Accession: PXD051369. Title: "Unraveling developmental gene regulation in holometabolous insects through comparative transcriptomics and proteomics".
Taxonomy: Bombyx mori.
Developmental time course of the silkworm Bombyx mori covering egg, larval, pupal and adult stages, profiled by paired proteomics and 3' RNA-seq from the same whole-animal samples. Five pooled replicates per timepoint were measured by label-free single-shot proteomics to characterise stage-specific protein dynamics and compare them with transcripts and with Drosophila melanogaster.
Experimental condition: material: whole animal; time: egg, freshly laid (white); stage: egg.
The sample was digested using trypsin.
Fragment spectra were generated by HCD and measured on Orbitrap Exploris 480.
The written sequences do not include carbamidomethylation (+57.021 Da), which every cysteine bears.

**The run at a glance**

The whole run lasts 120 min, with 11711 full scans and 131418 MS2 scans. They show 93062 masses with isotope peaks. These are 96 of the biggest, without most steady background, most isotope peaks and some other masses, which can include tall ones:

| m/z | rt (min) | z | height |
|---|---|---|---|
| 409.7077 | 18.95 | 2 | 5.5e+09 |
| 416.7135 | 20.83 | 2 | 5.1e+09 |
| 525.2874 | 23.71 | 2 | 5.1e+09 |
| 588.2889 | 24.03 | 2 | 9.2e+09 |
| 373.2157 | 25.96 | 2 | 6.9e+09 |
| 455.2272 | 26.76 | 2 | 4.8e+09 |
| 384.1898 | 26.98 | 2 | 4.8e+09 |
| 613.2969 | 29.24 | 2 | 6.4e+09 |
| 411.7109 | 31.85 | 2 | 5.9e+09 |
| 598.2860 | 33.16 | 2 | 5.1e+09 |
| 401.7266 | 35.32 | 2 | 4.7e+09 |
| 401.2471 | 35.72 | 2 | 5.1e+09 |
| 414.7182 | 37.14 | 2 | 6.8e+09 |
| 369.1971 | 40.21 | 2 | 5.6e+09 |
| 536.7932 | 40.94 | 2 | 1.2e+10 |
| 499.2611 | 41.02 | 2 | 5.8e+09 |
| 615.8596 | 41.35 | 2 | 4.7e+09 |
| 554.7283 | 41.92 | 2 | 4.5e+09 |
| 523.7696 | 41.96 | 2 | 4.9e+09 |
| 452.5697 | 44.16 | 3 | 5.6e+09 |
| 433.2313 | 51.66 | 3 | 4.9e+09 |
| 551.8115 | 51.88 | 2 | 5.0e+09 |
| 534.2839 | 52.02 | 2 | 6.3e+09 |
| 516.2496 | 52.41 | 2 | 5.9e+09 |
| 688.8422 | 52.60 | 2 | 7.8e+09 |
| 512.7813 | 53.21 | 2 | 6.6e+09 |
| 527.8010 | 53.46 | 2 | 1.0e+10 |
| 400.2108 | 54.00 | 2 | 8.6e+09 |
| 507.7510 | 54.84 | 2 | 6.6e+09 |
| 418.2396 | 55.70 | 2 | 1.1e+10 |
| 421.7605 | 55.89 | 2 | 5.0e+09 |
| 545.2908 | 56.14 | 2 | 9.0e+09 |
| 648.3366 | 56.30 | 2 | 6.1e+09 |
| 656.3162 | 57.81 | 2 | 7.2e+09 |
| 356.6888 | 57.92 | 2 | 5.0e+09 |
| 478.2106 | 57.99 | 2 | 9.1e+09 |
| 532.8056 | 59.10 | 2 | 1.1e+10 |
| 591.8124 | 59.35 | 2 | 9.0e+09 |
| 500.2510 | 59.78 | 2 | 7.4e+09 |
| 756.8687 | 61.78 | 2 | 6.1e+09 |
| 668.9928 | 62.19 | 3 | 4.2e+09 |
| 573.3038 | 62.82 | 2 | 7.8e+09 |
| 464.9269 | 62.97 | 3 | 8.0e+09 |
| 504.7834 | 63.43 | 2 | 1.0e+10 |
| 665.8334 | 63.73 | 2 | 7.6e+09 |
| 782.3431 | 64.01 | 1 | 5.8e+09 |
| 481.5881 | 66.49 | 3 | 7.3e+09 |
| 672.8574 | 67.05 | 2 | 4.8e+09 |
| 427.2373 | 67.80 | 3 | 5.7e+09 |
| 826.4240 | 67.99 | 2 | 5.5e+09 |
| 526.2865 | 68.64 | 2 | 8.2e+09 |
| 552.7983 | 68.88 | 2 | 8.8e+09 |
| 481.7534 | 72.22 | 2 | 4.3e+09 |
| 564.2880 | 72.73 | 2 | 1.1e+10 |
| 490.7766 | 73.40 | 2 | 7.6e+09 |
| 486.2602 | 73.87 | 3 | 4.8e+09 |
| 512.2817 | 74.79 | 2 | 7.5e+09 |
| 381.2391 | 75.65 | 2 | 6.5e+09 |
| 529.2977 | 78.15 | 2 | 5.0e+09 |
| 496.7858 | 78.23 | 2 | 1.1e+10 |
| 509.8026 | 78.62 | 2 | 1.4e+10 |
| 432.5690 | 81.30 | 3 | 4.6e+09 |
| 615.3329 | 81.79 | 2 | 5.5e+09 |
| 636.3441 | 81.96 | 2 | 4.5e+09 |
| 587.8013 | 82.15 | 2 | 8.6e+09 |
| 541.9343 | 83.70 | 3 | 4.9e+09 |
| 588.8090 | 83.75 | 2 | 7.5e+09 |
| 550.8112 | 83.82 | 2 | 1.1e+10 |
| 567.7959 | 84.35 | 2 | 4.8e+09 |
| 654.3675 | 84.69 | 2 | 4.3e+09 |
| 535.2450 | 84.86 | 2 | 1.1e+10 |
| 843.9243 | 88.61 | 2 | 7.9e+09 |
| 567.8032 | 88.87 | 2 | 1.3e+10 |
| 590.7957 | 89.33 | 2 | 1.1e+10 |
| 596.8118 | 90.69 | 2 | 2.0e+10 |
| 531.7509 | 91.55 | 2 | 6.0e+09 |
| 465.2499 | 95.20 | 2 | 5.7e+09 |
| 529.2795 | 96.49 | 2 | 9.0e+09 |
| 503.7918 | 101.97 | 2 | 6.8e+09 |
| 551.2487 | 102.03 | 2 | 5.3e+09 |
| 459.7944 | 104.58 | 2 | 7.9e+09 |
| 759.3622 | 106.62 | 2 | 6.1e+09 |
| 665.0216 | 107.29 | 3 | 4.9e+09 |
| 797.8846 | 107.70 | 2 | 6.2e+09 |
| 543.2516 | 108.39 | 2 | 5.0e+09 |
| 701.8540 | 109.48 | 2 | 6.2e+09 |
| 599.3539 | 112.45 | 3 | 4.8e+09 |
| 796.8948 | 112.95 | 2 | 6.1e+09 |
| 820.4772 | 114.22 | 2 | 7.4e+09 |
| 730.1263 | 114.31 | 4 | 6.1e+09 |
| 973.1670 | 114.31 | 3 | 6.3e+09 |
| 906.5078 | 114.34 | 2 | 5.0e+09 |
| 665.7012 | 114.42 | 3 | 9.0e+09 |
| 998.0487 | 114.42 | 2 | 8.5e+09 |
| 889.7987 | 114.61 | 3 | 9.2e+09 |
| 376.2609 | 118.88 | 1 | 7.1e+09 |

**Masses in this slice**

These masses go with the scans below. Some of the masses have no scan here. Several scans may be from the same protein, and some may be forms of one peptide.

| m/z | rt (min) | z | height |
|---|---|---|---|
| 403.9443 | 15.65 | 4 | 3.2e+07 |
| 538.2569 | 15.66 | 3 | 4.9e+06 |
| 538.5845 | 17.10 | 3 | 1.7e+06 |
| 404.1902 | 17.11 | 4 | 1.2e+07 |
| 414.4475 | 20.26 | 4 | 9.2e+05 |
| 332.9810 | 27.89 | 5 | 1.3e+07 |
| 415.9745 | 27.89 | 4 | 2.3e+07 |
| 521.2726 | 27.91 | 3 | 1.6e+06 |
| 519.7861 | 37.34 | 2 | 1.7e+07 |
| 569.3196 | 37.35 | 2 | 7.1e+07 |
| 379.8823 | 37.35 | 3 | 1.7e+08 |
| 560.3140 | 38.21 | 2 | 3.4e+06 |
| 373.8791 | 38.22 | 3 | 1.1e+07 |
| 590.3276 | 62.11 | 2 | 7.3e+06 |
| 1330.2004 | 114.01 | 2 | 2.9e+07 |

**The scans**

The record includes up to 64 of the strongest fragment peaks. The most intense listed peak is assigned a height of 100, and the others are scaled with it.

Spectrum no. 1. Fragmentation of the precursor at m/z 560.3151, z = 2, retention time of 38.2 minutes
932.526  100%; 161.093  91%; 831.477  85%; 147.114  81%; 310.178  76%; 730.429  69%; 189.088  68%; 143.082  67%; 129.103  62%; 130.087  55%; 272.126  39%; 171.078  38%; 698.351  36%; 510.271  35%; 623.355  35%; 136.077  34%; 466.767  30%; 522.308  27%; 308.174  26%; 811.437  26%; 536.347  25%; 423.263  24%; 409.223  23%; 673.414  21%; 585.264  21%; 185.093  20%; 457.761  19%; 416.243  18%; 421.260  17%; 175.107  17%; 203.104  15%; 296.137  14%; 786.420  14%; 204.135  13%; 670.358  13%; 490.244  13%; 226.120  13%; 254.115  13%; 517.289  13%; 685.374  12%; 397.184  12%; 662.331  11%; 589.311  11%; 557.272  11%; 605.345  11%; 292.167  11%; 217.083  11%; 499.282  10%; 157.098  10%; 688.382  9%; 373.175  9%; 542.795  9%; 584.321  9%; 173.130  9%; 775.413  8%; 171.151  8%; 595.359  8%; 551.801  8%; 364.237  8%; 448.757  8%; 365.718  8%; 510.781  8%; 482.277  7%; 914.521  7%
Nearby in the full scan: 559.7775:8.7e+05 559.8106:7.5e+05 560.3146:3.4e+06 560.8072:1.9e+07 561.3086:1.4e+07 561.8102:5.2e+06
Hits:
- VVD[Dehydrated]GHVVVEGK (0.35)
- something else (0.65)
Source protein: SHSP domain-containing protein (101736652, A0A8R1WFA8), if the peptide is right
Identified fragments:
932.526  100% "?"; 161.093  91% "?"; 831.477  85% "?"; 147.114  81% "y_1"; 310.178  76% "?"; 730.429  69% "?"; 189.088  68% "?"; 143.082  67% "?"; 129.103  62% "y_1-H2O"; 130.087  55% "y_1-NH3"; 272.126  39% "?"; 171.078  38% "?"; 698.351  36% "?"; 510.271  35% "?"; 623.355  35% "?"; 136.077  34% "?"; 466.767  30% "?"; 522.308  27% "?"; 308.174  26% "?"; 811.437  26% "?"; 536.347  25% "?"; 423.263  24% "?"; 409.223  23% "?"; 673.414  21% "?"; 585.264  21% "?"; 185.093  20% "?"; 457.761  19% "?"; 416.243  18% "?"; 421.260  17% "?"; 175.107  17% "?"; 203.104  15% "?"; 296.137  14% "?"; 786.420  14% "?"; 204.135  13% "y_2"; 670.358  13% "?"; 490.244  13% "b_5"; 226.120  13% "?"; 254.115  13% "?"; 517.289  13% "?"; 685.374  12% "?"; 397.184  12% "?"; 662.331  11% "?"; 589.311  11% "b_6"; 557.272  11% "?"; 605.345  11% "?"; 292.167  11% "?"; 217.083  11% "?"; 499.282  10% "?"; 157.098  10% "?"; 688.382  9% "b_7"; 373.175  9% "?"; 542.795  9% "?"; 584.321  9% "?"; 173.130  9% "?"; 775.413  8% "?"; 171.151  8% "a_2"; 595.359  8% "?"; 551.801  8% "precursor-NH3++"; 364.237  8% "?"; 448.757  8% "?"; 365.718  8% "?"; 510.781  8% "y_10++"; 482.277  7% "?"; 914.521  7% "?"

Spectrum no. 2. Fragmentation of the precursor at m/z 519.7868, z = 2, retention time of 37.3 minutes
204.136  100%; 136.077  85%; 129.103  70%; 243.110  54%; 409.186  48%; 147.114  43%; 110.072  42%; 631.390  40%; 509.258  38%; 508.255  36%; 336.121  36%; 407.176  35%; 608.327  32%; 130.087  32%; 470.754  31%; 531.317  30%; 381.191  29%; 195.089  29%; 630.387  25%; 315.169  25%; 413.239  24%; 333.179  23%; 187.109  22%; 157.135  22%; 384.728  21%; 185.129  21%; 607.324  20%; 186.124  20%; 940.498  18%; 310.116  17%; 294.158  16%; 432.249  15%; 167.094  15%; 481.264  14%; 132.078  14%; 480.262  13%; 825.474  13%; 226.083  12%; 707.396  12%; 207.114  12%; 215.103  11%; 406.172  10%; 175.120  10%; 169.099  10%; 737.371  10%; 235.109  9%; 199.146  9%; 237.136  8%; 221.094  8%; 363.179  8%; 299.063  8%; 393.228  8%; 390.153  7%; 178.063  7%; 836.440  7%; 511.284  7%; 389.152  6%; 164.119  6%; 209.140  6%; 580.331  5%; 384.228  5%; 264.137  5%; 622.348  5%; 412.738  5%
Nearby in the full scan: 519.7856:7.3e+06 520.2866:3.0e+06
Hits:
- VDGHVVVEGK (0.99)
Source protein: SHSP domain-containing protein (101736652, A0A8R1WFA8)
Identified fragments:
204.136  100% "y_2"; 136.077  85% "?"; 129.103  70% "y_1-H2O"; 243.110  54% "?"; 409.186  48% "b_4"; 147.114  43% "y_1"; 110.072  42% "imm. H"; 631.390  40% "?"; 509.258  38% "?"; 508.255  36% "b_5"; 336.121  36% "?"; 407.176  35% "?"; 608.327  32% "?"; 130.087  32% "y_1-NH3"; 470.754  31% "?"; 531.317  30% "y_5"; 381.191  29% "a_4"; 195.089  29% "?"; 630.387  25% "y_6"; 315.169  25% "y_3-H2O"; 413.239  24% "?"; 333.179  23% "y_3"; 187.109  22% "a_2"; 157.135  22% "?"; 384.728  21% "?"; 185.129  21% "?"; 607.324  20% "b_6"; 186.124  20% "y_2-H2O"; 940.498  18% "?"; 310.116  17% "int DGH"; 294.158  16% "int GHV"; 432.249  15% "y_4"; 167.094  15% "?"; 481.264  14% "?"; 132.078  14% "?"; 480.262  13% "a_5"; 825.474  13% "?"; 226.083  12% "?"; 707.396  12% "?"; 207.114  12% "?"; 215.103  11% "b_2"; 406.172  10% "?"; 175.120  10% "?"; 169.099  10% "?"; 737.371  10% "?"; 235.109  9% "?"; 199.146  9% "?"; 237.136  8% "?"; 221.094  8% "?"; 363.179  8% "?"; 299.063  8% "?"; 393.228  8% "int GHVV"; 390.153  7% "?"; 178.063  7% "?"; 836.440  7% "?"; 511.284  7% "?"; 389.152  6% "?"; 164.119  6% "?"; 209.140  6% "?"; 580.331  5% "?"; 384.228  5% "y_7++"; 264.137  5% "?"; 622.348  5% "?"; 412.738  5% "y_8++"

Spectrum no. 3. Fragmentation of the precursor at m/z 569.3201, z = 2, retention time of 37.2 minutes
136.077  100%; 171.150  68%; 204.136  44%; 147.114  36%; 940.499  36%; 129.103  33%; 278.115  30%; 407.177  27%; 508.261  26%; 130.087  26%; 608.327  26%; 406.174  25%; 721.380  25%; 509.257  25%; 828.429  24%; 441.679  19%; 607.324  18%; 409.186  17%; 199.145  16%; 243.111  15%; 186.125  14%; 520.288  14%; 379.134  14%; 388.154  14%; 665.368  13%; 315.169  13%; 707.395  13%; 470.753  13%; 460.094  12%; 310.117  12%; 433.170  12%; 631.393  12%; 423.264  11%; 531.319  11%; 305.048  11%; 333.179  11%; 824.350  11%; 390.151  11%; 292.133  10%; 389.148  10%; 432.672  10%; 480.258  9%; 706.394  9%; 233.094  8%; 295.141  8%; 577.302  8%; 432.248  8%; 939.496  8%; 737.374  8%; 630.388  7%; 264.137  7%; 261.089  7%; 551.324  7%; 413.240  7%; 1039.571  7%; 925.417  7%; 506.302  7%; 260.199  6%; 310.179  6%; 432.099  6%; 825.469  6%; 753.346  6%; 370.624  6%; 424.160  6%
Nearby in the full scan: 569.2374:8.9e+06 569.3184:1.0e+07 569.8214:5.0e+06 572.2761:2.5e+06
Relative to scan 2, the neutral mass is about 99.07 Da heavier. The two peak together, so the shorter may have broken off the longer in the ion source. Recurring here: that scan's y_1, y_2, y_3, y_4, y_5 and y_6. Moved by the same mass: that scan's b_5 to 607.324 (b_6 here), b_6 to 706.394 (b_7 here).
Hits:
- VVDGHVVVEGK (0.99)
Source protein: SHSP domain-containing protein (101736652, A0A8R1WFA8)
Identified fragments:
136.077  100% "?"; 171.150  68% "a_2"; 204.136  44% "y_2"; 147.114  36% "y_1"; 940.499  36% "?"; 129.103  33% "y_1-H2O"; 278.115  30% "?"; 407.177  27% "?"; 508.261  26% "?"; 130.087  26% "y_1-NH3"; 608.327  26% "?"; 406.174  25% "?"; 721.380  25% "?"; 509.257  25% "?"; 828.429  24% "?"; 441.679  19% "?"; 607.324  18% "b_6"; 409.186  17% "int VDGH"; 199.145  16% "b_2"; 243.111  15% "?"; 186.125  14% "y_2-H2O"; 520.288  14% "?"; 379.134  14% "?"; 388.154  14% "?"; 665.368  13% "?"; 315.169  13% "y_3-H2O"; 707.395  13% "?"; 470.753  13% "?"; 460.094  12% "?"; 310.117  12% "int DGH"; 433.170  12% "?"; 631.393  12% "?"; 423.264  11% "?"; 531.319  11% "y_5"; 305.048  11% "?"; 333.179  11% "y_3"; 824.350  11% "?"; 390.151  11% "?"; 292.133  10% "?"; 389.148  10% "?"; 432.672  10% "?"; 480.258  9% "?"; 706.394  9% "b_7"; 233.094  8% "?"; 295.141  8% "?"; 577.302  8% "?"; 432.248  8% "y_4"; 939.496  8% "y_9"; 737.374  8% "?"; 630.388  7% "y_6"; 264.137  7% "?"; 261.089  7% "?"; 551.324  7% "?"; 413.240  7% "?"; 1039.571  7% "?"; 925.417  7% "?"; 506.302  7% "?"; 260.199  6% "?"; 310.179  6% "?"; 432.099  6% "?"; 825.469  6% "?"; 753.346  6% "?"; 370.624  6% "?"; 424.160  6% "?"

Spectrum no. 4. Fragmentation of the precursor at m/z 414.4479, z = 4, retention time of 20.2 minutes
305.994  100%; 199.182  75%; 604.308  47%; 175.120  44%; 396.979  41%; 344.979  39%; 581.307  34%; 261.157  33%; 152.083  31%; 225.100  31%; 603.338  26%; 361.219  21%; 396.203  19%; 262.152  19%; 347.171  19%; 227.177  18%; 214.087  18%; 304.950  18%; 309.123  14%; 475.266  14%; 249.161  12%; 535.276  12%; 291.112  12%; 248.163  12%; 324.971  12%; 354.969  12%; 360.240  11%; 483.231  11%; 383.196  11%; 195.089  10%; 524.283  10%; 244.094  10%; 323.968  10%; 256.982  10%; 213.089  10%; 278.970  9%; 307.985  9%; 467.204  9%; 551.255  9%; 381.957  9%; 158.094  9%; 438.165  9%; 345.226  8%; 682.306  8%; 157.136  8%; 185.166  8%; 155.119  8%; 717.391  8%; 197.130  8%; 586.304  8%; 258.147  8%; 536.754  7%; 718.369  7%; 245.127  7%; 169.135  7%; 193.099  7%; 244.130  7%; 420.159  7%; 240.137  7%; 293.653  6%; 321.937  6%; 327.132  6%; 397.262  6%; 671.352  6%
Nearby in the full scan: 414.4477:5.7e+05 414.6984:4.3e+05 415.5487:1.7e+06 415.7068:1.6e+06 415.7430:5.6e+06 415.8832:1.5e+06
Hits:
- [Acetyl]-HEEKQDQHGYVSR (0.90)
Source protein: SHSP domain-containing protein (101736652, A0A8R1WFA8)
Identified fragments:
305.994  100% "?"; 199.182  75% "?"; 604.308  47% "?"; 175.120  44% "y_1"; 396.979  41% "?"; 344.979  39% "?"; 581.307  34% "y_5"; 261.157  33% "?"; 152.083  31% "a_1"; 225.100  31% "?"; 603.338  26% "?"; 361.219  21% "y_3"; 396.203  19% "?"; 262.152  19% "y_2"; 347.171  19% "?"; 227.177  18% "?"; 214.087  18% "?"; 304.950  18% "?"; 309.123  14% "b_2"; 475.266  14% "?"; 249.161  12% "?"; 535.276  12% "?"; 291.112  12% "b_2-H2O"; 248.163  12% "?"; 324.971  12% "?"; 354.969  12% "?"; 360.240  11% "?"; 483.231  11% "?"; 383.196  11% "?"; 195.089  10% "?"; 524.283  10% "y_4"; 244.094  10% "?"; 323.968  10% "?"; 256.982  10% "?"; 213.089  10% "?"; 278.970  9% "?"; 307.985  9% "?"; 467.204  9% "?"; 551.255  9% "?"; 381.957  9% "?"; 158.094  9% "y_1-NH3"; 438.165  9% "b_3"; 345.226  8% "?"; 682.306  8% "?"; 157.136  8% "?"; 185.166  8% "?"; 155.119  8% "?"; 717.391  8% "?"; 197.130  8% "?"; 586.304  8% "?"; 258.147  8% "?"; 536.754  7% "y_9-NH3++"; 718.369  7% "y_6"; 245.127  7% "y_2-NH3"; 169.135  7% "?"; 193.099  7% "?"; 244.130  7% "?"; 420.159  7% "b_3-H2O"; 240.137  7% "?"; 293.653  6% "?"; 321.937  6% "?"; 327.132  6% "?"; 397.262  6% "?"; 671.352  6% "?"

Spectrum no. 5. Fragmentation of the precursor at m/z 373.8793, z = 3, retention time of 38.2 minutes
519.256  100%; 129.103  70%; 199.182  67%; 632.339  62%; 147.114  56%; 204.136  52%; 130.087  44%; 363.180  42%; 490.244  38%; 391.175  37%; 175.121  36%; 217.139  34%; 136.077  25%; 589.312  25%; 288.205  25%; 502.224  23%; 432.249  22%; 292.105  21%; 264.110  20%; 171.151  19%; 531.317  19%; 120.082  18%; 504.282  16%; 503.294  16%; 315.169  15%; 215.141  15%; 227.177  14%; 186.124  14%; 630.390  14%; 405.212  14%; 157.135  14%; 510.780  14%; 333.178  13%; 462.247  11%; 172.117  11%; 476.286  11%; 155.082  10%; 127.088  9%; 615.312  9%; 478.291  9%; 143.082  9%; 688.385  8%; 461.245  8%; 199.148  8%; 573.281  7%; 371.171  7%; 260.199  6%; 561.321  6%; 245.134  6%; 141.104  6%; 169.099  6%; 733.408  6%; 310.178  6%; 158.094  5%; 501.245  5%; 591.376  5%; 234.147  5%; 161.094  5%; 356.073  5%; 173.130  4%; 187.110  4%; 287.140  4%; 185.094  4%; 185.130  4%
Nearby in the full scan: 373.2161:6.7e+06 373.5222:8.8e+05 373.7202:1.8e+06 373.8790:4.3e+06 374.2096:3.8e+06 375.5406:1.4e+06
Against scan 3, the neutral mass is about 18.01 Da lighter. The peaks in common include scan 3's b_2, y_1, y_2, y_3, y_4, y_5 and y_6. Shifted by that mass: that scan's b_6 to 589.312, b_7 to 688.385.
Hits:
- VVD[Dehydrated]GHVVVEGK (0.85)
- something else (0.15)
Source protein: SHSP domain-containing protein (101736652, A0A8R1WFA8)
Identified fragments:
519.256  100% "?"; 129.103  70% "y_1-H2O"; 199.182  67% "?"; 632.339  62% "?"; 147.114  56% "y_1"; 204.136  52% "y_2"; 130.087  44% "y_1-NH3"; 363.180  42% "?"; 490.244  38% "b_5"; 391.175  37% "int VD[Dehydrated]GH"; 175.121  36% "?"; 217.139  34% "?"; 136.077  25% "?"; 589.312  25% "b_6"; 288.205  25% "?"; 502.224  23% "?"; 432.249  22% "y_4"; 292.105  21% "int D[Dehydrated]GH"; 264.110  20% "?"; 171.151  19% "a_2"; 531.317  19% "y_5"; 120.082  18% "?"; 504.282  16% "?"; 503.294  16% "?"; 315.169  15% "y_3-H2O"; 215.141  15% "?"; 227.177  14% "?"; 186.124  14% "y_2-H2O"; 630.390  14% "y_6"; 405.212  14% "?"; 157.135  14% "?"; 510.780  14% "y_10++"; 333.178  13% "y_3"; 462.247  11% "a_5"; 172.117  11% "?"; 476.286  11% "?"; 155.082  10% "?"; 127.088  9% "?"; 615.312  9% "?"; 478.291  9% "?"; 143.082  9% "?"; 688.385  8% "b_7"; 461.245  8% "y_9++"; 199.148  8% "b_2"; 573.281  7% "?"; 371.171  7% "?"; 260.199  6% "?"; 561.321  6% "a_6"; 245.134  6% "?"; 141.104  6% "?"; 169.099  6% "?"; 733.408  6% "?"; 310.178  6% "?"; 158.094  5% "?"; 501.245  5% "?"; 591.376  5% "?"; 234.147  5% "?"; 161.094  5% "?"; 356.073  5% "?"; 173.130  4% "?"; 187.110  4% "y_2-NH3"; 287.140  4% "?"; 185.094  4% "?"; 185.130  4% "?"

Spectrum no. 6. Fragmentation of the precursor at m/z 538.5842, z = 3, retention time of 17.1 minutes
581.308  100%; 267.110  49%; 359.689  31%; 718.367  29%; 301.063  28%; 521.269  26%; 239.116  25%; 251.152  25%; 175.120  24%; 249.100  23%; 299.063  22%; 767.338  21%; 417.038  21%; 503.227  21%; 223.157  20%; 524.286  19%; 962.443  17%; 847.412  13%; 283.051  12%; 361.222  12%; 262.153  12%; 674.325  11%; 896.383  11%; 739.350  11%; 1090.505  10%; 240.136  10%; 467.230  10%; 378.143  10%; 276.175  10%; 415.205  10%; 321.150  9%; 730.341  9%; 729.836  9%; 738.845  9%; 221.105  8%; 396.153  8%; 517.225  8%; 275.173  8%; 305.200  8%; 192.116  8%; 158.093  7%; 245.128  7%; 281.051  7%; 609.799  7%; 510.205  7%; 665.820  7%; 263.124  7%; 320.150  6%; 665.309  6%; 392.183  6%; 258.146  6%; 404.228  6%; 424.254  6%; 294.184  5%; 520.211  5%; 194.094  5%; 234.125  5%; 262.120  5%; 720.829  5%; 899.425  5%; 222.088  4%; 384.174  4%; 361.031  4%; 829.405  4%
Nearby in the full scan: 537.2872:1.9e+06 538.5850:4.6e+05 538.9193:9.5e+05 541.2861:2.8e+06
Relative to scan 4, the neutral mass is about 41.03 Da lighter. Shared peaks include scan 4's y_1, y_2, y_3, y_4, y_5 and y_6.
Hits:
- HEEKQDQ[Deamidated]HGYVSR (0.99)
Source protein: SHSP domain-containing protein (101736652, A0A8R1WFA8)
Identified fragments:
581.308  100% "y_5"; 267.110  49% "b_2"; 359.689  31% "y_6++"; 718.367  29% "y_6"; 301.063  28% "?"; 521.269  26% "?"; 239.116  25% "a_2"; 251.152  25% "?"; 175.120  24% "y_1"; 249.100  23% "b_2-H2O"; 299.063  22% "?"; 767.338  21% "b_6"; 417.038  21% "?"; 503.227  21% "?"; 223.157  20% "?"; 524.286  19% "y_4"; 962.443  17% "y_8"; 847.412  13% "y_7"; 283.051  12% "?"; 361.222  12% "y_3"; 262.153  12% "y_2"; 674.325  11% "y_11++"; 896.383  11% "b_7"; 739.350  11% "y_12++ 13C"; 1090.505  10% "y_9"; 240.136  10% "int EK-H2O"; 467.230  10% "?"; 378.143  10% "b_3-H2O"; 276.175  10% "?"; 415.205  10% "y_7-H2O++"; 321.150  9% "?"; 730.341  9% "y_12-H2O++ 13C"; 729.836  9% "y_12-H2O++"; 738.845  9% "y_12++"; 221.105  8% "?"; 396.153  8% "b_3"; 517.225  8% "b_8++"; 275.173  8% "?"; 305.200  8% "?"; 192.116  8% "?"; 158.093  7% "y_1-NH3"; 245.128  7% "y_2-NH3"; 281.051  7% "?"; 609.799  7% "y_10++"; 510.205  7% "?"; 665.820  7% "?"; 263.124  7% "?"; 320.150  6% "?"; 665.309  6% "?"; 392.183  6% "?"; 258.146  6% "int EK"; 404.228  6% "?"; 424.254  6% "?"; 294.184  5% "?"; 520.211  5% "?"; 194.094  5% "?"; 234.125  5% "?"; 262.120  5% "?"; 720.829  5% "?"; 899.425  5% "?"; 222.088  4% "?"; 384.174  4% "b_6++"; 361.031  4% "?"; 829.405  4% "y_7-H2O"

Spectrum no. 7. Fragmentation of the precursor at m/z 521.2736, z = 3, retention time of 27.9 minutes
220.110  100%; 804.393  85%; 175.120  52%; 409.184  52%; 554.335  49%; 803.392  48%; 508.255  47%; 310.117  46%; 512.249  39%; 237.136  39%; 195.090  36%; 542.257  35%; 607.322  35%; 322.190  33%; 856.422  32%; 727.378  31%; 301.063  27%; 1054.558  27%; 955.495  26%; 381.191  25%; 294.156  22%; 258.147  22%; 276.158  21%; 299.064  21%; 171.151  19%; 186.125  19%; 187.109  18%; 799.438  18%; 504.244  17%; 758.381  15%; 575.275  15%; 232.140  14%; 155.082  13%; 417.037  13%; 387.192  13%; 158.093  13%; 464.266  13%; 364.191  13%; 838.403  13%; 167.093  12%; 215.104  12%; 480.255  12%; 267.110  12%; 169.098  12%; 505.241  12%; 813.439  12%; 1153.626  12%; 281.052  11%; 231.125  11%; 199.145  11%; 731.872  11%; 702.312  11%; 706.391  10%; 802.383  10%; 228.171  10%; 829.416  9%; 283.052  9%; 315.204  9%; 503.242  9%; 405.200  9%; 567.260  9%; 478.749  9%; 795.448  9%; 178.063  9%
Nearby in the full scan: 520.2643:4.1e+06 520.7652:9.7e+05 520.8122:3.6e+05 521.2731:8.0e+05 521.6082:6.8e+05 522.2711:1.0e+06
Against scan 2, the neutral mass is about 523.24 Da heavier. The peaks in common include scan 2's b_2, b_4, b_5 and b_6. Moved by the same mass: scan 2's y_2 to 727.378 (y_6 here), y_3 to 856.422 (y_7 here), y_4 to 955.495 (y_8 here), y_5 to 1054.558 (y_9 here), y_6 to 1153.626 (y_10 here).
Hits:
- VDGHVVVEGKHEEK (0.99)
Source protein: SHSP domain-containing protein (101736652, A0A8R1WFA8)
Identified fragments:
220.110  100% "?"; 804.393  85% "?"; 175.120  52% "?"; 409.184  52% "b_4"; 554.335  49% "?"; 803.392  48% "?"; 508.255  47% "b_5"; 310.117  46% "int DGH"; 512.249  39% "?"; 237.136  39% "?"; 195.090  36% "?"; 542.257  35% "y_4"; 607.322  35% "b_6"; 322.190  33% "?"; 856.422  32% "y_7"; 727.378  31% "y_6"; 301.063  27% "?"; 1054.558  27% "y_9"; 955.495  26% "y_8"; 381.191  25% "a_4"; 294.156  22% "int GHV"; 258.147  22% "y_2-H2O"; 276.158  21% "y_2"; 299.064  21% "?"; 171.151  19% "?"; 186.125  19% "?"; 187.109  18% "a_2"; 799.438  18% "?"; 504.244  17% "?"; 758.381  15% "?"; 575.275  15% "?"; 232.140  14% "?"; 155.082  13% "?"; 417.037  13% "?"; 387.192  13% "y_3-H2O"; 158.093  13% "?"; 464.266  13% "?"; 364.191  13% "y_6++"; 838.403  13% "y_7-H2O"; 167.093  12% "?"; 215.104  12% "b_2"; 480.255  12% "?"; 267.110  12% "?"; 169.098  12% "?"; 505.241  12% "?"; 813.439  12% "?"; 1153.626  12% "y_10"; 281.052  11% "?"; 231.125  11% "?"; 199.145  11% "?"; 731.872  11% "y_13++"; 702.312  11% "?"; 706.391  10% "b_7"; 802.383  10% "?"; 228.171  10% "?"; 829.416  9% "?"; 283.052  9% "?"; 315.204  9% "?"; 503.242  9% "?"; 405.200  9% "y_3"; 567.260  9% "?"; 478.749  9% "?"; 795.448  9% "?"; 178.063  9% "?"

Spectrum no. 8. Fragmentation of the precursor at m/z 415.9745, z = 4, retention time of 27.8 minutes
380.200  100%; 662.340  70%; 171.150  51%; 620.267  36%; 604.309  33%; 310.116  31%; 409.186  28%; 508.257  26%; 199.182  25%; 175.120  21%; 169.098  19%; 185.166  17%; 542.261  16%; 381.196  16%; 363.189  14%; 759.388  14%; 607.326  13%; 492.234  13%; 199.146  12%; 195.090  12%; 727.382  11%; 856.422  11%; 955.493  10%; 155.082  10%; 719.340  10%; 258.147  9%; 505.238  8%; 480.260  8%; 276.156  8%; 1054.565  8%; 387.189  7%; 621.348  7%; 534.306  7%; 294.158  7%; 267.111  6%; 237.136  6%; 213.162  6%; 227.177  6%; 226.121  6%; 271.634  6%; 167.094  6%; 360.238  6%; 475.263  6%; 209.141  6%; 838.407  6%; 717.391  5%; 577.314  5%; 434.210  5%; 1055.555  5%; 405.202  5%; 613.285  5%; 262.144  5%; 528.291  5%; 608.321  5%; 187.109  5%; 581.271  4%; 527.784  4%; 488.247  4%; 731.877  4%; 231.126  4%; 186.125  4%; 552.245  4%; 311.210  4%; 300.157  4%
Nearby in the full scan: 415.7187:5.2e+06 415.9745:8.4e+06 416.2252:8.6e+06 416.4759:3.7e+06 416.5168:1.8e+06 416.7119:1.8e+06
Against scan 7, this peptide measures about 99.07 Da heavier. The two peak together, so the shorter may have broken off the longer in the ion source. The peaks in common include scan 7's y_2, y_3, y_4, y_6, y_7, y_8, y_9 and y_13++. Moved by the same mass: that scan's b_4 to 508.257 (b_5 here), b_5 to 607.326 (b_6 here).
Hits:
- VVDGHVVVEGKHEEK (0.99)
Source protein: SHSP domain-containing protein (101736652, A0A8R1WFA8)
Identified fragments:
380.200  100% "?"; 662.340  70% "?"; 171.150  51% "a_2"; 620.267  36% "?"; 604.309  33% "?"; 310.116  31% "int DGH"; 409.186  28% "int VDGH"; 508.257  26% "b_5"; 199.182  25% "?"; 175.120  21% "?"; 169.098  19% "?"; 185.166  17% "?"; 542.261  16% "y_4"; 381.196  16% "?"; 363.189  14% "?"; 759.388  14% "?"; 607.326  13% "b_6"; 492.234  13% "?"; 199.146  12% "b_2"; 195.090  12% "?"; 727.382  11% "y_6"; 856.422  11% "y_7"; 955.493  10% "y_8"; 155.082  10% "?"; 719.340  10% "?"; 258.147  9% "y_2-H2O"; 505.238  8% "?"; 480.260  8% "a_5"; 276.156  8% "y_2"; 1054.565  8% "y_9"; 387.189  7% "y_3-H2O"; 621.348  7% "?"; 534.306  7% "?"; 294.158  7% "int GHV"; 267.111  6% "?"; 237.136  6% "?"; 213.162  6% "?"; 227.177  6% "?"; 226.121  6% "?"; 271.634  6% "y_4++"; 167.094  6% "?"; 360.238  6% "?"; 475.263  6% "?"; 209.141  6% "?"; 838.407  6% "y_7-H2O"; 717.391  5% "?"; 577.314  5% "y_10++"; 434.210  5% "?"; 1055.555  5% "?"; 405.202  5% "y_3"; 613.285  5% "?"; 262.144  5% "?"; 528.291  5% "?"; 608.321  5% "?"; 187.109  5% "?"; 581.271  4% "?"; 527.784  4% "y_9++"; 488.247  4% "y_13+++"; 731.877  4% "y_13++"; 231.126  4% "?"; 186.125  4% "?"; 552.245  4% "?"; 311.210  4% "?"; 300.157  4% "?"

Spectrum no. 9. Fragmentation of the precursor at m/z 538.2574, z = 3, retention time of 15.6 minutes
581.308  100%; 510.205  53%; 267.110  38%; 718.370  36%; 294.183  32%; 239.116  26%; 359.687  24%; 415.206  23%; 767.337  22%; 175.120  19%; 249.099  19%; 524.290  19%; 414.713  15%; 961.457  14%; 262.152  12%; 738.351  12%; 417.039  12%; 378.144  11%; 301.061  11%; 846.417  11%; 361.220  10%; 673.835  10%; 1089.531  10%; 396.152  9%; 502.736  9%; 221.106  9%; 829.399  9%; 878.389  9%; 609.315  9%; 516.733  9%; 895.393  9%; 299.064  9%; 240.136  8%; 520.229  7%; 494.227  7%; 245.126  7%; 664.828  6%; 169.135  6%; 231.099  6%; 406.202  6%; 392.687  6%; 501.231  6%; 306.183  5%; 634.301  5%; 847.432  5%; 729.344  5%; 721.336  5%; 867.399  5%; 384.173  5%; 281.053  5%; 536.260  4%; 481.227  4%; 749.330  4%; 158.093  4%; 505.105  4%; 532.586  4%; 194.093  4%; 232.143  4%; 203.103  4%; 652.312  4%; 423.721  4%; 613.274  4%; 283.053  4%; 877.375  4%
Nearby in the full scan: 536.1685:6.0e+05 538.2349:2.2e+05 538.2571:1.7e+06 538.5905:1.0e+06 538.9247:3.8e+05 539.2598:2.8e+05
Relative to scan 6, the neutral mass is about 0.98 Da lighter. The peaks in common include scan 6's b_6++, y_1, y_2, y_3, y_4, y_5, y_6 and y_6++. Shifted by that mass, divided by the ion's charge: scan 6's b_7 to 895.393, b_8++ to 516.733, y_7 to 846.417, y_8 to 961.457, y_9 to 1089.531.
Hits:
- HEEKQDQHGYVSR (0.99)
Source protein: SHSP domain-containing protein (101736652, A0A8R1WFA8)
Identified fragments:
581.308  100% "y_5"; 510.205  53% "?"; 267.110  38% "b_2"; 718.370  36% "y_6"; 294.183  32% "?"; 239.116  26% "a_2"; 359.687  24% "y_6++"; 415.206  23% "y_7-NH3++"; 767.337  22% "b_6"; 175.120  19% "y_1"; 249.099  19% "b_2-H2O"; 524.290  19% "y_4"; 414.713  15% "y_7-H2O++"; 961.457  14% "y_8"; 262.152  12% "y_2"; 738.351  12% "y_12++"; 417.039  12% "?"; 378.144  11% "b_3-H2O"; 301.061  11% "?"; 846.417  11% "y_7"; 361.220  10% "y_3"; 673.835  10% "y_11++"; 1089.531  10% "y_9"; 396.152  9% "b_3"; 502.736  9% "?"; 221.106  9% "?"; 829.399  9% "y_7-NH3"; 878.389  9% "?"; 609.315  9% "y_10++"; 516.733  9% "b_8++"; 895.393  9% "b_7"; 299.064  9% "?"; 240.136  8% "?"; 520.229  7% "?"; 494.227  7% "?"; 245.126  7% "y_2-NH3"; 664.828  6% "y_11-H2O++"; 169.135  6% "?"; 231.099  6% "?"; 406.202  6% "?"; 392.687  6% "?"; 501.231  6% "int EKQD"; 306.183  5% "?"; 634.301  5% "b_5-H2O"; 847.432  5% "?"; 729.344  5% "y_12-H2O++"; 721.336  5% "?"; 867.399  5% "a_7"; 384.173  5% "b_6++"; 281.053  5% "?"; 536.260  4% "y_9-H2O++"; 481.227  4% "y_8++"; 749.330  4% "b_6-H2O"; 158.093  4% "y_1-NH3"; 505.105  4% "?"; 532.586  4% "precursor-NH3+++"; 194.093  4% "?"; 232.143  4% "?"; 203.103  4% "?"; 652.312  4% "b_5"; 423.721  4% "y_7++"; 613.274  4% "?"; 283.053  4% "?"; 877.375  4% "b_7-H2O"

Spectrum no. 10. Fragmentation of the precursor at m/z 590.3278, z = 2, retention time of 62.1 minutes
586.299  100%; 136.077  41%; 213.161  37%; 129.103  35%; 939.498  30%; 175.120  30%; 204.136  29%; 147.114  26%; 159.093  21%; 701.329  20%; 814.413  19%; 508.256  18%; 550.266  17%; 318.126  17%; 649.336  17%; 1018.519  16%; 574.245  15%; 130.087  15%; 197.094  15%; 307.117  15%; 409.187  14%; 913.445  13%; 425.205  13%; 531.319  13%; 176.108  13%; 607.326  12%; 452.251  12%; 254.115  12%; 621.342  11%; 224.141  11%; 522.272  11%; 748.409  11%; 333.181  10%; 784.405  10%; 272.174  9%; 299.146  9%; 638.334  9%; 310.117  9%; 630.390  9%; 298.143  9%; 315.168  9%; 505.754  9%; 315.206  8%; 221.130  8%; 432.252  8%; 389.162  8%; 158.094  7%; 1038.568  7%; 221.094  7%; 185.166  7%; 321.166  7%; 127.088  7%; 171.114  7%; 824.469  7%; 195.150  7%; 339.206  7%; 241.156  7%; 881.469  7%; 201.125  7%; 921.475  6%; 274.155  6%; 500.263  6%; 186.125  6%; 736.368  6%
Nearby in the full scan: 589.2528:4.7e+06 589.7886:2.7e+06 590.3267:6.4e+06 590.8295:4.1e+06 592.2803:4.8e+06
Relative to scan 3, the neutral mass is about 42.02 Da heavier. Shared peaks include that scan's y_1, y_2, y_3, y_4, y_5, y_6 and y_9. Shifted by that mass: scan 3's b_2 to 241.156, b_6 to 649.336, b_7 to 748.409.
Hits:
- [Acetyl]-VVDGHVVVEGK (0.90)
Source protein: SHSP domain-containing protein (101736652, A0A8R1WFA8)
Identified fragments:
586.299  100% "?"; 136.077  41% "?"; 213.161  37% "a_2"; 129.103  35% "y_1-H2O"; 939.498  30% "y_9"; 175.120  30% "?"; 204.136  29% "y_2"; 147.114  26% "y_1"; 159.093  21% "?"; 701.329  20% "?"; 814.413  19% "?"; 508.256  18% "?"; 550.266  17% "b_5"; 318.126  17% "?"; 649.336  17% "b_6"; 1018.519  16% "?"; 574.245  15% "?"; 130.087  15% "y_1-NH3"; 197.094  15% "?"; 307.117  15% "?"; 409.187  14% "int VDGH"; 913.445  13% "?"; 425.205  13% "?"; 531.319  13% "y_5"; 176.108  13% "?"; 607.326  12% "?"; 452.251  12% "?"; 254.115  12% "?"; 621.342  11% "a_6"; 224.141  11% "?"; 522.272  11% "a_5"; 748.409  11% "b_7"; 333.181  10% "y_3"; 784.405  10% "?"; 272.174  9% "?"; 299.146  9% "?"; 638.334  9% "?"; 310.117  9% "int DGH"; 630.390  9% "y_6"; 298.143  9% "?"; 315.168  9% "y_3-H2O"; 505.754  9% "?"; 315.206  8% "?"; 221.130  8% "?"; 432.252  8% "y_4"; 389.162  8% "?"; 158.094  7% "?"; 1038.568  7% "y_10"; 221.094  7% "?"; 185.166  7% "?"; 321.166  7% "?"; 127.088  7% "?"; 171.114  7% "?"; 824.469  7% "y_8"; 195.150  7% "?"; 339.206  7% "?"; 241.156  7% "b_2"; 881.469  7% "?"; 201.125  7% "?"; 921.475  6% "?"; 274.155  6% "?"; 500.263  6% "?"; 186.125  6% "y_2-H2O"; 736.368  6% "?"

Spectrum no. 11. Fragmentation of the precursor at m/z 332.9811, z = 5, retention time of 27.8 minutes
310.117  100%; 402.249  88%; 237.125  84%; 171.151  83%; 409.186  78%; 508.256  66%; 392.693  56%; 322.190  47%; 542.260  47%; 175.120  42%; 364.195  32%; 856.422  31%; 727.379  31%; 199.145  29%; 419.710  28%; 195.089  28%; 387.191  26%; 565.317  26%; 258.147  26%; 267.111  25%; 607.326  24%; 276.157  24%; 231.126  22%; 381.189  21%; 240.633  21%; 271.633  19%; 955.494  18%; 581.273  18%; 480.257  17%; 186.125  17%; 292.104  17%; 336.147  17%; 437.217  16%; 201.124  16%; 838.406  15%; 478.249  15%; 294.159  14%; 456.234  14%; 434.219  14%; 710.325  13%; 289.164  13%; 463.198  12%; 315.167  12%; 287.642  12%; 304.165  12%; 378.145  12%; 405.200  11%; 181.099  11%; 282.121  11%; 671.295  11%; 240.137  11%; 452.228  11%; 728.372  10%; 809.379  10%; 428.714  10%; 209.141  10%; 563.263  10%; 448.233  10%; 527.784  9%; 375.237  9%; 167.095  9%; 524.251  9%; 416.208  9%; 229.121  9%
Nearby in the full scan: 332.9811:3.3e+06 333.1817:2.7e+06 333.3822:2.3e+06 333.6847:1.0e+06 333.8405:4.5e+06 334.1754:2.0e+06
Same neutral mass as scan 8, in a different charge state and at about the same time. Shared peaks include scan 8's y_2, y_3, y_4, y_4++, y_6, y_7, y_8 and y_9++.
Hits:
- VVDGHVVVEGKHEEK (0.99)
Source protein: SHSP domain-containing protein (101736652, A0A8R1WFA8)
Identified fragments:
310.117  100% "int DGH"; 402.249  88% "?"; 237.125  84% "?"; 171.151  83% "a_2"; 409.186  78% "int VDGH"; 508.256  66% "b_5"; 392.693  56% "?"; 322.190  47% "?"; 542.260  47% "y_4"; 175.120  42% "?"; 364.195  32% "y_6++"; 856.422  31% "y_7"; 727.379  31% "y_6"; 199.145  29% "b_2"; 419.710  28% "y_7-H2O++"; 195.089  28% "?"; 387.191  26% "y_3-H2O"; 565.317  26% "?"; 258.147  26% "y_2-H2O"; 267.111  25% "?"; 607.326  24% "b_6"; 276.157  24% "y_2"; 231.126  22% "?"; 381.189  21% "?"; 240.633  21% "?"; 271.633  19% "y_4++"; 955.494  18% "y_8"; 581.273  18% "?"; 480.257  17% "a_5"; 186.125  17% "?"; 292.104  17% "?"; 336.147  17% "?"; 437.217  16% "?"; 201.124  16% "?"; 838.406  15% "y_7-H2O"; 478.249  15% "y_8++"; 294.159  14% "int GHV"; 456.234  14% "?"; 434.219  14% "?"; 710.325  13% "?"; 289.164  13% "?"; 463.198  12% "?"; 315.167  12% "int EGK"; 287.642  12% "?"; 304.165  12% "b_6++"; 378.145  12% "?"; 405.200  11% "y_3"; 181.099  11% "?"; 282.121  11% "?"; 671.295  11% "?"; 240.137  11% "?"; 452.228  11% "int EGKH"; 728.372  10% "?"; 809.379  10% "?"; 428.714  10% "y_7++"; 209.141  10% "?"; 563.263  10% "?"; 448.233  10% "?"; 527.784  9% "y_9++"; 375.237  9% "?"; 167.095  9% "?"; 524.251  9% "y_4-H2O"; 416.208  9% "?"; 229.121  9% "?"

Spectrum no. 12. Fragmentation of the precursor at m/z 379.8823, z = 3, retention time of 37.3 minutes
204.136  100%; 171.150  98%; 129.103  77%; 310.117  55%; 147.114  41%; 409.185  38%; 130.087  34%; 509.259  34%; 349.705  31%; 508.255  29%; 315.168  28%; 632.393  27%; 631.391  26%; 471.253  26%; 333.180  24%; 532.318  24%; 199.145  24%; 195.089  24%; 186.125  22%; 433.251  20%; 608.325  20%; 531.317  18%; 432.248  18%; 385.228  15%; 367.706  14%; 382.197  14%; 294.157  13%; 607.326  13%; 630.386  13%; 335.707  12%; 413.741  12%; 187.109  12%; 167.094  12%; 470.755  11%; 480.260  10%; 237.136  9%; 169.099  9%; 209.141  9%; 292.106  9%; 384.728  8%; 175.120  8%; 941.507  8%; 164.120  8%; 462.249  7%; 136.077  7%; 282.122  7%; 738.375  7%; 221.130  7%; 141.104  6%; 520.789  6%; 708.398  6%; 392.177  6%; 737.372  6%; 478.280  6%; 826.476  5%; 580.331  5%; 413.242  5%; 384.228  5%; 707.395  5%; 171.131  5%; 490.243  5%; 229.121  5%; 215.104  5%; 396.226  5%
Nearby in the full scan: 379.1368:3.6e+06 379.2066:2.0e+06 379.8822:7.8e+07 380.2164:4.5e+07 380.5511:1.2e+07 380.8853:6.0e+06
Same neutral mass as scan 3, at another charge and at about the same time. Recurring here: scan 3's b_2, b_6, y_1, y_2, y_3, y_4, y_5 and y_6.
Hits:
- VVDGHVVVEGK (0.99)
Source protein: SHSP domain-containing protein (101736652, A0A8R1WFA8)
Identified fragments:
204.136  100% "y_2"; 171.150  98% "a_2"; 129.103  77% "y_1-H2O"; 310.117  55% "int DGH"; 147.114  41% "y_1"; 409.185  38% "int VDGH"; 130.087  34% "y_1-NH3"; 509.259  34% "?"; 349.705  31% "?"; 508.255  29% "b_5"; 315.168  28% "y_3-H2O"; 632.393  27% "?"; 631.391  26% "?"; 471.253  26% "?"; 333.180  24% "y_3"; 532.318  24% "?"; 199.145  24% "b_2"; 195.089  24% "int GH"; 186.125  22% "y_2-H2O"; 433.251  20% "?"; 608.325  20% "?"; 531.317  18% "y_5"; 432.248  18% "y_4"; 385.228  15% "?"; 367.706  14% "?"; 382.197  14% "?"; 294.157  13% "int GHV"; 607.326  13% "b_6"; 630.386  13% "y_6"; 335.707  12% "?"; 413.741  12% "?"; 187.109  12% "y_2-NH3"; 167.094  12% "y_3++"; 470.755  11% "?"; 480.260  10% "a_5"; 237.136  9% "int HV"; 169.099  9% "?"; 209.141  9% "int HV-CO"; 292.106  9% "?"; 384.728  8% "?"; 175.120  8% "?"; 941.507  8% "?"; 164.120  8% "?"; 462.249  7% "?"; 136.077  7% "?"; 282.122  7% "?"; 738.375  7% "?"; 221.130  7% "?"; 141.104  6% "?"; 520.789  6% "?"; 708.398  6% "?"; 392.177  6% "?"; 737.372  6% "?"; 478.280  6% "?"; 826.476  5% "?"; 580.331  5% "?"; 413.242  5% "?"; 384.228  5% "y_7++"; 707.395  5% "?"; 171.131  5% "?"; 490.243  5% "b_5-H2O"; 229.121  5% "int VE"; 215.104  5% "int VD"; 396.226  5% "?"

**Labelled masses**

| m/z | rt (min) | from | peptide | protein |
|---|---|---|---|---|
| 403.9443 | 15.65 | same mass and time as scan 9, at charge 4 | HEEKQDQHGYVSR | SHSP domain-containing protein (A0A8R1WFA8) |
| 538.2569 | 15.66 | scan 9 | HEEKQDQHGYVSR | SHSP domain-containing protein (A0A8R1WFA8) |
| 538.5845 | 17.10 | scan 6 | HEEKQDQ[Deamidated]HGYVSR | SHSP domain-containing protein (A0A8R1WFA8) |
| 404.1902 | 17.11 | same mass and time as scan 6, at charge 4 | HEEKQDQ[Deamidated]HGYVSR | SHSP domain-containing protein (A0A8R1WFA8) |
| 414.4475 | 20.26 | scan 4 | [Acetyl]-HEEKQDQHGYVSR | SHSP domain-containing protein (A0A8R1WFA8) |
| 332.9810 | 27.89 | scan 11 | VVDGHVVVEGKHEEK | SHSP domain-containing protein (A0A8R1WFA8) |
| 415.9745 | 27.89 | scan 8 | VVDGHVVVEGKHEEK | SHSP domain-containing protein (A0A8R1WFA8) |
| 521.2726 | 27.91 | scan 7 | VDGHVVVEGKHEEK | SHSP domain-containing protein (A0A8R1WFA8) |
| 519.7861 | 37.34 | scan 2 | VDGHVVVEGK | SHSP domain-containing protein (A0A8R1WFA8) |
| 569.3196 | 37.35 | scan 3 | VVDGHVVVEGK | SHSP domain-containing protein (A0A8R1WFA8) |
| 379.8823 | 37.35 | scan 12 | VVDGHVVVEGK | SHSP domain-containing protein (A0A8R1WFA8) |
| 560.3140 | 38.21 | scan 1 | VVD[Dehydrated]GHVVVEGK (only a guess) | SHSP domain-containing protein (A0A8R1WFA8), if the peptide is right |
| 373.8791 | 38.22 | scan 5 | VVD[Dehydrated]GHVVVEGK | SHSP domain-containing protein (A0A8R1WFA8) |
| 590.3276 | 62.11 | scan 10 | [Acetyl]-VVDGHVVVEGK | SHSP domain-containing protein (A0A8R1WFA8) |
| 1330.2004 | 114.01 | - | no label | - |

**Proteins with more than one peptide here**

- Scans 2, 3, 4, 5, 6, 7, 8, 9, 10, 11 and 12: 5 peptides of SHSP domain-containing protein (101736652, A0A8R1WFA8). These scans cover residues 120-143 of its 210 residues. Scan 1 may belong here too.